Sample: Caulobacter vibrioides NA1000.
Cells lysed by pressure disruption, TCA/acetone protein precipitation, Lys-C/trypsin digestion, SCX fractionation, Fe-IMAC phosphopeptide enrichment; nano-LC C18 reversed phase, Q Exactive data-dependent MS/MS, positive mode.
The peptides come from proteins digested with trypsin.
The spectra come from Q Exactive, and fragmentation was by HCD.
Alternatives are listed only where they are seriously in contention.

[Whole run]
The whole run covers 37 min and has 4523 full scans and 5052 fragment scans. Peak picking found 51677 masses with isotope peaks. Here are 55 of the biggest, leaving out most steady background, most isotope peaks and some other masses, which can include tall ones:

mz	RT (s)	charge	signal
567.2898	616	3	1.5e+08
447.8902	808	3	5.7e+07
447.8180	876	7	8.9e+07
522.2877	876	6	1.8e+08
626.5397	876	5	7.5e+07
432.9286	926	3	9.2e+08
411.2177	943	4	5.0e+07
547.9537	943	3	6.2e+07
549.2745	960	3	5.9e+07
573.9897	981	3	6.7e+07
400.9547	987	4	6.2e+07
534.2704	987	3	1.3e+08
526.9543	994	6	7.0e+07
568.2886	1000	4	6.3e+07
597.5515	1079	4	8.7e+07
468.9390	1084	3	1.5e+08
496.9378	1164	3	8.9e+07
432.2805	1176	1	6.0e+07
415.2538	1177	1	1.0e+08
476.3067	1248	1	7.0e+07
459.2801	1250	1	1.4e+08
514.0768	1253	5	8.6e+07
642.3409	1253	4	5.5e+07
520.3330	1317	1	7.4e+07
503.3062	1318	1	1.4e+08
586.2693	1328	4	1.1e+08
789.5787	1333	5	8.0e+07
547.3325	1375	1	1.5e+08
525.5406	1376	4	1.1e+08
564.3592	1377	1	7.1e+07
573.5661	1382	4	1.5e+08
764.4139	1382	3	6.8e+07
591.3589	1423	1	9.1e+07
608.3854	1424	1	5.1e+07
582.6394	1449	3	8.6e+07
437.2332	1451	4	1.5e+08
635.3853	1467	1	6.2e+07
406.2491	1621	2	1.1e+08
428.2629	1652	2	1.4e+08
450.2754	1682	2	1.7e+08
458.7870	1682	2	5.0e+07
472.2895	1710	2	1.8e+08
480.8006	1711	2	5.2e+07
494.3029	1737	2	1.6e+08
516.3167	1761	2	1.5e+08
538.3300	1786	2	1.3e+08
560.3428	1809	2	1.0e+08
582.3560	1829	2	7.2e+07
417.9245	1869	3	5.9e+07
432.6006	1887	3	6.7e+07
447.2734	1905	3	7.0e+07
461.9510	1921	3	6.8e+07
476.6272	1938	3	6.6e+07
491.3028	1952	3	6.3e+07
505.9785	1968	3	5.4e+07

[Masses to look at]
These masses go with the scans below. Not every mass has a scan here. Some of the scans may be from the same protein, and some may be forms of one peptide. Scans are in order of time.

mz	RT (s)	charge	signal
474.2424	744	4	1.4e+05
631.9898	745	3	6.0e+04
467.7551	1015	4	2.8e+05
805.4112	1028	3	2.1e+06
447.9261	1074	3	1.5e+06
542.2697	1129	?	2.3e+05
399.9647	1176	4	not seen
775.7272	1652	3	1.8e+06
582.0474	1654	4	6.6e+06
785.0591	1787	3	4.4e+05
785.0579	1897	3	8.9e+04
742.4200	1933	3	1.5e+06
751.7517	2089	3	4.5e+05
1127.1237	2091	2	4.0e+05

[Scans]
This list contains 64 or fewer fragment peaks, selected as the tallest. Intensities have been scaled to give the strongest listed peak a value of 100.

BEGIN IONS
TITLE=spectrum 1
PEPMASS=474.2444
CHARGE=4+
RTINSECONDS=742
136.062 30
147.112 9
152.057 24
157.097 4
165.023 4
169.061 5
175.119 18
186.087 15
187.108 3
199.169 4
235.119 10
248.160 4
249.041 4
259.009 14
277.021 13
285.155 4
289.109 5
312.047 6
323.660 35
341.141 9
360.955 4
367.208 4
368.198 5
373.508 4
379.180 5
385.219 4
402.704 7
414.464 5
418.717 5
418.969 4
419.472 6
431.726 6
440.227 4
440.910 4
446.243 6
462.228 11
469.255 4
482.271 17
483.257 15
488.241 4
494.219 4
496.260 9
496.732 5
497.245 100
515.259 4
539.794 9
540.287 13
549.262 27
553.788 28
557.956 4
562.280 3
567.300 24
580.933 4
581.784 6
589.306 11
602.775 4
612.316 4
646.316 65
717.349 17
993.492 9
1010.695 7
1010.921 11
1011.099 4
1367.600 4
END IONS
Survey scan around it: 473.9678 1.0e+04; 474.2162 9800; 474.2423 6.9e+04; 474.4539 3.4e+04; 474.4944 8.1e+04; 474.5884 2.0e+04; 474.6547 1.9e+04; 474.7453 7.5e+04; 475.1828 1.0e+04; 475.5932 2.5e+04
Sequence: TRTHAPASGNLAAPSSAER
Reliability: confident, 99%
Not ruled out: none
From: Translation initiation factor IF-2 (infB, Q9AC25)
Marked peaks: 175.119 (y1+); 462.228 (y4+); 549.262 (y5+); 646.316 (y6+); 323.660 (y6++); 717.349 (y7+); 496.260 (b4+); 567.300 (b5+); 368.198 (b7++); 440.227 (b9++); 993.492 (b10+); 497.245 (b10++); 553.788 (b11++); 589.306 (b12++); 402.704 (b8-H2O++); 488.241 (b10-H2O++); 285.155 (GNL internal)

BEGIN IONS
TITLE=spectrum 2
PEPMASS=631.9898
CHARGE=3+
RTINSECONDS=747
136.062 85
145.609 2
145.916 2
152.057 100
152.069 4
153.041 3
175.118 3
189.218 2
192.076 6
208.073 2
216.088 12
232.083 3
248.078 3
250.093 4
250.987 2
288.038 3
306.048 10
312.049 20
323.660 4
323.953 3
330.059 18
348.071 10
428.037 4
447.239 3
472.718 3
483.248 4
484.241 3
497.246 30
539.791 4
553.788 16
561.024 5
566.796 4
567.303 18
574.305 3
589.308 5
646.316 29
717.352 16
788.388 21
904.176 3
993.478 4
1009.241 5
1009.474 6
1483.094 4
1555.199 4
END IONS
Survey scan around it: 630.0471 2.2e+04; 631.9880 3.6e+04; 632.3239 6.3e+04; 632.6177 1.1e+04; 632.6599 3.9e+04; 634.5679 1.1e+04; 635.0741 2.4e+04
The same neutral mass as scan 1, in a different charge state and at about the same time. Shared peaks include scan 1's b10+, b10++, b11++, b12++, y1+, y6+, y6++ and y7+.
Sequence: TRTHAPASGNLAAPSSAER
Reliability: probable, 90%
Not ruled out: none
From: Translation initiation factor IF-2 (infB, Q9AC25)
Marked peaks: 175.118 (y1+); 646.316 (y6+); 323.660 (y6++); 717.352 (y7+); 788.388 (y8+); 567.303 (b5+); 993.478 (b10+); 497.246 (b10++); 553.788 (b11++); 589.308 (b12++)

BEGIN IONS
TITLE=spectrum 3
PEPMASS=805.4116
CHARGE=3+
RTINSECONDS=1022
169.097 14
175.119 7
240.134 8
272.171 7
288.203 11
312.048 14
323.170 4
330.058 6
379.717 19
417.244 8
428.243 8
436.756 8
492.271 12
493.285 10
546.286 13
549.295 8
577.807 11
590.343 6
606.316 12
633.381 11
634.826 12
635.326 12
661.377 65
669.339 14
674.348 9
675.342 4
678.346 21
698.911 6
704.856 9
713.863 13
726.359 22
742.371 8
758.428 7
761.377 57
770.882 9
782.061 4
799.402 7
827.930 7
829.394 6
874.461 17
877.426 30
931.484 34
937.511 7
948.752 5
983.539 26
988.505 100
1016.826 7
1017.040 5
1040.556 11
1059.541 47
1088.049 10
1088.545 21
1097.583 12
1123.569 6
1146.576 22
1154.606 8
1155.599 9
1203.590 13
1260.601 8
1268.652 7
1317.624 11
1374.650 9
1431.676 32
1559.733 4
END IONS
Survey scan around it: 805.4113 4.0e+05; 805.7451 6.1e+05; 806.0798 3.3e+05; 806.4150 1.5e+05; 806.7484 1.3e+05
Sequence: APAPRPAPPQGGGGGSAGGLSQEELR
Reliability: confident, 99%
Not ruled out: none
From: Translation initiation factor IF-2 (infB, Q9AC25)
Marked peaks: 175.119 (y1+); 288.203 (y2+); 417.244 (y3+); 546.286 (y4+); 674.348 (y5+); 761.377 (y6+); 874.461 (y7+); 931.484 (y8+); 988.505 (y9+); 1059.541 (y10+); 1146.576 (y11+); 1203.590 (y12+); 1260.601 (y13+); 1317.624 (y14+); 1374.650 (y15+); 1431.676 (y16+); 1559.733 (y17+); 877.426 (y19++); 1088.049 (y23++); 1123.569 (y24++); 169.097 (b2+); 240.134 (b3+); 493.285 (b5+); 590.343 (b6+); 661.377 (b7+); 758.428 (b8+); 379.717 (b8++); 428.243 (b9++); 983.539 (b10+); 492.271 (b10++); 1040.556 (b11+); 1097.583 (b12+); 549.295 (b12++); 1154.606 (b13+); 577.807 (b13++); 606.316 (b14++); 1268.652 (b15+); 634.826 (b15++); 678.346 (b16++); 713.863 (b17++); 742.371 (b18++); 770.882 (b19++); 669.339 (b16-H2O++); 704.856 (b17-H2O++); 633.381 (a7+); 799.402 (p-H2O+++); 323.170 (PPQ internal); 635.326 (b15++ iso1); 1088.545 (y23++ iso1)

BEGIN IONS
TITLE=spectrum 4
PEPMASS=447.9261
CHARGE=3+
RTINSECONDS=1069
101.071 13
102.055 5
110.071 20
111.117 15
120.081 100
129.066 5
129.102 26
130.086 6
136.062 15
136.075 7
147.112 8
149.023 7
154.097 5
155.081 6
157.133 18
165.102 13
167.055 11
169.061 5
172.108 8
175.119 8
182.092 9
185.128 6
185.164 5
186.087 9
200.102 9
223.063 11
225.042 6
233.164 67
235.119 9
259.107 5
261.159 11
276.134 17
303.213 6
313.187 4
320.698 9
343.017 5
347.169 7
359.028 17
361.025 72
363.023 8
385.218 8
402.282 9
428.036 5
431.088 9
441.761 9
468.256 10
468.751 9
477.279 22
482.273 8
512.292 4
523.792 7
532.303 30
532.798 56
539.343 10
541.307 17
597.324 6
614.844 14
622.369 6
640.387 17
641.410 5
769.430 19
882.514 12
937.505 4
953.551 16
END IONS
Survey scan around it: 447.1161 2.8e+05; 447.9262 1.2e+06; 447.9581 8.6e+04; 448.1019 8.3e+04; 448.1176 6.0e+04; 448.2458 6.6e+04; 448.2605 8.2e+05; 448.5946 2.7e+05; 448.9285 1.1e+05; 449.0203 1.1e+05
Sequence: LFQAIETHVRK
Reliability: confident, 99%
Not ruled out: none
From: Replicative DNA helicase (CCNA_01737, A0A0H3C7A8)
Marked peaks: 147.112 (y1+); 303.213 (y2+); 402.282 (y3+); 539.343 (y4+); 640.387 (y5+); 320.698 (y5++); 769.430 (y6+); 385.218 (y6++); 882.514 (y7+); 441.761 (y7++); 953.551 (y8+); 477.279 (y8++); 541.307 (y9++); 614.844 (y10++); 261.159 (b2+); 129.102 (y1-H2O+); 130.086 (y1-NH3+); 532.303 (y9-H2O++); 532.798 (y9-NH3++); 233.164 (a2+); 157.133 (AI-CO internal); 172.108 (QA-CO internal); 185.128 (AI internal); 200.102 (QA internal); 276.134 (FQ internal); 313.187 (QAI internal); 347.169 (FQA internal); 101.071 (imm. Q); 102.055 (imm. E); 110.071 (imm. H); 120.081 (imm. F)

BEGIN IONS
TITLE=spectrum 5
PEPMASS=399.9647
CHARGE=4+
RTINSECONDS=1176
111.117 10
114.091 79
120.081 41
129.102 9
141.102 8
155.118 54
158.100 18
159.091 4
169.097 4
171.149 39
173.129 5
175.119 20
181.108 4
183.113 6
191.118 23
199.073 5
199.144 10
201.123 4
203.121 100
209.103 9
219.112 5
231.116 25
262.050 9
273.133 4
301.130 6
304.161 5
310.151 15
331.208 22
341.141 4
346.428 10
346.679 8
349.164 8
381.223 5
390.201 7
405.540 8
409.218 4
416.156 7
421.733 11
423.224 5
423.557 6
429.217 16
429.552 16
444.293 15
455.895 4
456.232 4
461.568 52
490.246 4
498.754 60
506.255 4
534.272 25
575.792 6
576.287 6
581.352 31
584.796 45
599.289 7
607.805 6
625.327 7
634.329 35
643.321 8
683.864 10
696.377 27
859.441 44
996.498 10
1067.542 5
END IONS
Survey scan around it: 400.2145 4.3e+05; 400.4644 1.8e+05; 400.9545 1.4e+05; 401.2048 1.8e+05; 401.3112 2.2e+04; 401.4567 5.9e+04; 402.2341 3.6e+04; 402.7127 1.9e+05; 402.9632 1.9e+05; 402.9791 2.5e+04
Sequence: VMVVTAHYDHLGVR
Reliability: confident, 99%
Not ruled out: none
From: Aminopeptidase (CCNA_02588, A0A0H3CB14)
Marked peaks: 175.119 (y1+); 331.208 (y3+); 444.293 (y4+); 581.352 (y5+); 696.377 (y6+); 859.441 (y7+); 996.498 (y8+); 498.754 (y8++); 1067.542 (y9+); 534.272 (y9++); 584.796 (y10++); 390.201 (y10+++); 634.329 (y11++); 423.224 (y11+++); 683.864 (y12++); 231.116 (b2+); 575.792 (y10-H2O++); 576.287 (y10-NH3++); 625.327 (y11-H2O++); 203.121 (a2+); 171.149 (VV-CO internal); 173.129 (VT-CO internal); 181.108 (AH-CO internal); 183.113 (VT-H2O internal); 199.144 (VV internal); 201.123 (VT internal); 209.103 (AH internal); 273.133 (HY-CO internal); 301.130 (HY internal); 310.151 (TAH internal); 409.218 (VTAH internal); 416.156 (HYD internal); 423.557 (y11+++ iso1)

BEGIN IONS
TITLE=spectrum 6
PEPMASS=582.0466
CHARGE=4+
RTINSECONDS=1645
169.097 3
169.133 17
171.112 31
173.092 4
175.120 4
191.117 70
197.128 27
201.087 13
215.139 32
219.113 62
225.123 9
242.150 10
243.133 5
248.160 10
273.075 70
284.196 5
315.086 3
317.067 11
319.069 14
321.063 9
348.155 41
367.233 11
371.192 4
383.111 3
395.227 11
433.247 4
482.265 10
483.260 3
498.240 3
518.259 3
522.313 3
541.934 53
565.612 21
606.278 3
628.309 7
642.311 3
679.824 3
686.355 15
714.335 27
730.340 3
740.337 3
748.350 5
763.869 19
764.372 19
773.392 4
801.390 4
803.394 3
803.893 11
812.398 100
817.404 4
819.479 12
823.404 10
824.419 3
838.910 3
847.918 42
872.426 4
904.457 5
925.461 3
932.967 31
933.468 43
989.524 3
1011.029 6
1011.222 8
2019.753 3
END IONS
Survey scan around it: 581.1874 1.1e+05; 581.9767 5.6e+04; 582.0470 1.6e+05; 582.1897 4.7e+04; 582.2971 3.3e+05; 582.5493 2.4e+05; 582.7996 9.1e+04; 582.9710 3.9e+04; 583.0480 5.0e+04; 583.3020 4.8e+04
Sequence: FAEIGLAPVGDRFEHGFSFTK
Reliability: confident, 99%
Not ruled out: none
From: Aminopeptidase (CCNA_02588, A0A0H3CB14)
Marked peaks: 248.160 (y2+); 395.227 (y3+); 482.265 (y4+); 686.355 (y6+); 823.404 (y7+); 628.309 (y10++); 714.335 (y12++); 763.869 (y13++); 812.398 (y14++); 541.934 (y14+++); 847.918 (y15++); 565.612 (y15+++); 904.457 (y16++); 932.967 (y17++); 989.524 (y18++); 219.113 (b2+); 348.155 (b3+); 518.259 (b5+); 803.394 (y14-H2O++); 803.893 (y14-NH3++); 838.910 (y15-H2O++); 191.117 (a2+); 169.097 (AP internal); 169.133 (PV-CO internal); 171.112 (IG internal); 173.092 (AE-CO internal); 197.128 (PV internal); 201.087 (AE internal); 215.139 (EI-CO internal); 225.123 (EI-H2O internal); 242.150 (GLA internal); 243.133 (EI internal); 284.196 (IGL internal); 371.192 (AEIG internal); 764.372 (y13++ iso1); 933.468 (y17++ iso1)

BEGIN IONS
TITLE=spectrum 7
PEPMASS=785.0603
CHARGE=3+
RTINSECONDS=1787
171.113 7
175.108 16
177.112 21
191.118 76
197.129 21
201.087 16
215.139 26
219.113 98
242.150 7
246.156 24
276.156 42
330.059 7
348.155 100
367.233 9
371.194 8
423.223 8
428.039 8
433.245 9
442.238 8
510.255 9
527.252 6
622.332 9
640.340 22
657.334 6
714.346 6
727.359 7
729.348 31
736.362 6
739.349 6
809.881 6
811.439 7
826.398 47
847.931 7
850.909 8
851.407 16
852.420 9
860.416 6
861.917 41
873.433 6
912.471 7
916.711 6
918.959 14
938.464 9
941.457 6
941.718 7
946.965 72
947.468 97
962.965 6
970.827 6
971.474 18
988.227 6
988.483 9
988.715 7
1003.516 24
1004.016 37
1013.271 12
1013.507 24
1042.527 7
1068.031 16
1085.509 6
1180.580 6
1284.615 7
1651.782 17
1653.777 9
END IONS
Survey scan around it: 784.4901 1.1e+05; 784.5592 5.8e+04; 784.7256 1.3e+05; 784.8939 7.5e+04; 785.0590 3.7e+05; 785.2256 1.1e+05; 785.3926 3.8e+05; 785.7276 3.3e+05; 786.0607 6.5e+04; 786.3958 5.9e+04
Against scan 6, this peptide measures about 28.00 Da heavier. Shared peaks include scan 6's b2+ and b3+. Moved by the same mass: that scan's y2+ to 276.156, y3+ to 423.223, y4+ to 510.255, y6+ to 714.346, y7+ to 851.407.
Sequence: FAEIGLAPVGDRFEHGFSFT[+27.9949]K
Reliability: likely, 65%
Not ruled out: FAEIGLAPVGDRFEHGFSFTK[+27.9949] - unlikely, 25%
The peaks do not settle the modification site.
From: Aminopeptidase (CCNA_02588, A0A0H3CB14)
Marked peaks under the best match: 276.156 (y2+); 423.223 (y3+); 510.255 (y4+); 714.346 (y6+); 851.407 (y7+); 1651.782 (y14+); 826.398 (y14++); 861.917 (y15++); 946.965 (y17++); 1003.516 (y18++); 1068.031 (y19++); 219.113 (b2+); 348.155 (b3+); 938.464 (y17-NH3++); 191.118 (a2+); 171.113 (IG internal); 197.129 (PV internal); 201.087 (AE internal); 242.150 (GLA internal); 371.194 (AEIG internal); 947.468 (y17++ iso1); 1004.016 (y18++ iso1)

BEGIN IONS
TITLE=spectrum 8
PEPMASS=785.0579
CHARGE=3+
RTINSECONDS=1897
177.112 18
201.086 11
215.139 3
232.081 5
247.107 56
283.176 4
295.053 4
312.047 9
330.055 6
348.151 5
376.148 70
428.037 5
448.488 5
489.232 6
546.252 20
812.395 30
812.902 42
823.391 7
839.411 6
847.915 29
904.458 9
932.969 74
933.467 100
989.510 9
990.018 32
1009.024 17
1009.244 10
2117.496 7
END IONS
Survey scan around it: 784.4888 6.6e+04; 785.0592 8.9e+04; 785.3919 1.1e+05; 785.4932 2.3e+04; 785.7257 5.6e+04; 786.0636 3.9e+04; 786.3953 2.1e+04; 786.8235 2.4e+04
Sequence: [+27.9949]-FAEIGLAPVGDRFEHGFSFTK
Reliability: possible, 40%
Not ruled out: none
From: Aminopeptidase (CCNA_02588, A0A0H3CB14), if the peptide is right
Marked peaks: 812.395 (y14++); 847.915 (y15++); 904.458 (y16++); 932.969 (y17++); 989.510 (y18++); 247.107 (b2+); 376.148 (b3+); 489.232 (b4+); 546.252 (b5+); 348.151 (a3+); 201.086 (AE internal); 812.902 (y14++ iso1); 933.467 (y17++ iso1)

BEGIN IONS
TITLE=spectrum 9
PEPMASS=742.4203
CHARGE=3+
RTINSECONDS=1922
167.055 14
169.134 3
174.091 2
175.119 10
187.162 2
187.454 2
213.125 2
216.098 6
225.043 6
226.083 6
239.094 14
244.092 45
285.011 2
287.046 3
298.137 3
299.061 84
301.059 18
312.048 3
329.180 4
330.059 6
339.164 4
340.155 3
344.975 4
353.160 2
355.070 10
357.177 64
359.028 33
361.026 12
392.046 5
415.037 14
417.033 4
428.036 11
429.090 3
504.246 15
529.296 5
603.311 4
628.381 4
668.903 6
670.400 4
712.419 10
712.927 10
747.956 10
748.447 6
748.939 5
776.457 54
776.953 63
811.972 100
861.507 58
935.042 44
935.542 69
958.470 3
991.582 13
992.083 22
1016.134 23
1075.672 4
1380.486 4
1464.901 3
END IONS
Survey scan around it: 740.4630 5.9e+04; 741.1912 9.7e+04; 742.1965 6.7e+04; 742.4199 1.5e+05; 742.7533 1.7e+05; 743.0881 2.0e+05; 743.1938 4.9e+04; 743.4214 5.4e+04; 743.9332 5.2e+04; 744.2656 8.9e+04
Sequence: NELFVAGASPFPVLRPILER
Reliability: probable, 90%
Not ruled out: none
From: Aminopeptidase (CCNA_02588, A0A0H3CB14)
Marked peaks: 175.119 (y1+); 668.903 (y11++); 712.419 (y12++); 776.457 (y14++); 811.972 (y15++); 861.507 (y16++); 935.042 (y17++); 991.582 (y18++); 244.092 (b2+); 357.177 (b3+); 504.246 (b4+); 603.311 (b5+); 1075.672 (y9-NH3+); 226.083 (b2-H2O+); 339.164 (b3-H2O+); 216.098 (a2+); 329.180 (a3+); 776.953 (y14++ iso1); 935.542 (y17++ iso1); 992.083 (y18++ iso1)

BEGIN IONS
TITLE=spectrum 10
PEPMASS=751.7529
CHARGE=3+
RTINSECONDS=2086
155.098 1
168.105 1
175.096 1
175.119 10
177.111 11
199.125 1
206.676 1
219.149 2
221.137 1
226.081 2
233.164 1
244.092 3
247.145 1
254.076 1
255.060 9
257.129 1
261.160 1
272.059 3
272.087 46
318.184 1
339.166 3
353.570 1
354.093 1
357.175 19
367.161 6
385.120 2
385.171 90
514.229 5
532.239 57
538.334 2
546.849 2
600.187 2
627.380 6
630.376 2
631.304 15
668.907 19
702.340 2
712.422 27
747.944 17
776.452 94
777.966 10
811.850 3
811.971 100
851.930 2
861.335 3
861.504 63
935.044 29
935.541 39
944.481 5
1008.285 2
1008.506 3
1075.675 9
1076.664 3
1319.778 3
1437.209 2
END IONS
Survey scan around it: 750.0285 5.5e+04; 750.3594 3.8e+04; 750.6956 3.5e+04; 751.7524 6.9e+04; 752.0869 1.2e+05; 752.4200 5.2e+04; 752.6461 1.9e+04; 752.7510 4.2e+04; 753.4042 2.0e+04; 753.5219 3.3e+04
Relative to scan 9, the neutral mass is about 28.00 Da heavier. Shared peaks include scan 9's y1+, y11++, y12++, y14++, y15++, y16++ and y17++. Shifted by that mass: scan 9's b2+ to 272.087, b3+ to 385.171, b4+ to 532.239, b5+ to 631.304.
Sequence: [+27.9949]-NELFVAGASPFPVLRPILER
Reliability: probable, 85%
Not ruled out: none
From: Aminopeptidase (CCNA_02588, A0A0H3CB14)
Marked peaks: 175.119 (y1+); 627.380 (y5+); 546.849 (y9++); 668.907 (y11++); 712.422 (y12++); 747.944 (y13++); 776.452 (y14++); 811.971 (y15++); 861.504 (y16++); 935.044 (y17++); 272.087 (b2+); 385.171 (b3+); 532.239 (b4+); 631.304 (b5+); 702.340 (b6+); 538.334 (y9-NH3++); 1319.778 (y11-NH3+); 254.076 (b2-H2O+); 255.060 (b2-NH3+); 367.161 (b3-H2O+); 514.229 (b4-H2O+); 244.092 (a2+); 357.175 (a3+); 219.149 (FV-CO internal); 233.164 (LF-CO internal); 247.145 (FV internal); 261.160 (LF internal); 935.541 (y17++ iso1)

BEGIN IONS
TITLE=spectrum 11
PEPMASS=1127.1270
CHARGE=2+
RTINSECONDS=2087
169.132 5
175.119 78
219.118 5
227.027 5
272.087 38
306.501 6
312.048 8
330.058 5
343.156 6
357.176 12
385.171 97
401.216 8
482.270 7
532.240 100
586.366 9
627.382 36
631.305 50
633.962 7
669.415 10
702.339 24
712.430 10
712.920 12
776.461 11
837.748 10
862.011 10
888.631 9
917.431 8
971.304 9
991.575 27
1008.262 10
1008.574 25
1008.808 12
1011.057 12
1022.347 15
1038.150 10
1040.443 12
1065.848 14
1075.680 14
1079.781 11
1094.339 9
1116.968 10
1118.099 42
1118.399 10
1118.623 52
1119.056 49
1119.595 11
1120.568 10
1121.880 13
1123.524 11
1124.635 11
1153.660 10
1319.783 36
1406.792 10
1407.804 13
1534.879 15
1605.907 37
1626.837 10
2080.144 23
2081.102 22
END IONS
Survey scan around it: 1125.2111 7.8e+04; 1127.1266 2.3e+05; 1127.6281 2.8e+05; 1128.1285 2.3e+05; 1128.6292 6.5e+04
Sequence: [+27.9949]-NELFVAGASPFPVLRPILER
Reliability: possible, 40%
Not ruled out: none
From: Aminopeptidase (CCNA_02588, A0A0H3CB14), if the peptide is right
Marked peaks: 175.119 (y1+); 627.382 (y5+); 712.430 (y12++); 776.461 (y14++); 991.575 (y18++); 272.087 (b2+); 385.171 (b3+); 532.240 (b4+); 631.305 (b5+); 702.339 (b6+); 917.431 (b9+); 1626.837 (b15+); 1075.680 (y9-NH3+); 1319.783 (y11-NH3+); 1406.792 (y12-NH3+); 1534.879 (y14-NH3+); 1605.907 (y15-NH3+); 357.176 (a3+); 1118.099 (p-H2O++); 1118.623 (p-NH3++); 1407.804 (y12-NH3+ iso1)

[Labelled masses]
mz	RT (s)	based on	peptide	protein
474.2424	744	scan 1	TRTHAPASGNLAAPSSAER	infB
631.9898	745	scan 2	TRTHAPASGNLAAPSSAER	infB
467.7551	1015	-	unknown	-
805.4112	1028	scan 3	APAPRPAPPQGGGGGSAGGLSQEELR	infB
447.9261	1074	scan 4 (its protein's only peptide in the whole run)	LFQAIETHVRK	Replicative DNA helicase (A0A0H3C7A8) (rests on one peptide)
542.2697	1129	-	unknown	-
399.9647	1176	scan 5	VMVVTAHYDHLGVR	Aminopeptidase (A0A0H3CB14)
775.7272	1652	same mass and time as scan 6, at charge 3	FAEIGLAPVGDRFEHGFSFTK	Aminopeptidase (A0A0H3CB14)
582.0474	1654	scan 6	FAEIGLAPVGDRFEHGFSFTK	Aminopeptidase (A0A0H3CB14)
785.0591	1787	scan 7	FAEIGLAPVGDRFEHGFSFT[+27.9949]K (site uncertain)	Aminopeptidase (A0A0H3CB14)
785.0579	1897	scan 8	[+27.9949]-FAEIGLAPVGDRFEHGFSFTK (only a guess)	Aminopeptidase (A0A0H3CB14), if the peptide is right
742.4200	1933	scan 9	NELFVAGASPFPVLRPILER	Aminopeptidase (A0A0H3CB14)
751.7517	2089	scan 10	[+27.9949]-NELFVAGASPFPVLRPILER	Aminopeptidase (A0A0H3CB14)
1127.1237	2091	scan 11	[+27.9949]-NELFVAGASPFPVLRPILER (only a guess)	Aminopeptidase (A0A0H3CB14), if the peptide is right

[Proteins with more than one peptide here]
- Scans 1, 2 and 3: 2 peptides of Translation initiation factor IF-2 (infB, Q9AC25). These scans cover residues 49-67 and 72-97 of its 1009 residues.
- Scans 5, 6, 7, 9 and 10: 3 peptides of Aminopeptidase (CCNA_02588, A0A0H3CB14). These scans cover residues 63-83, 106-119 and 197-216 of its 309 residues. Scans 8 and 11 may belong here too.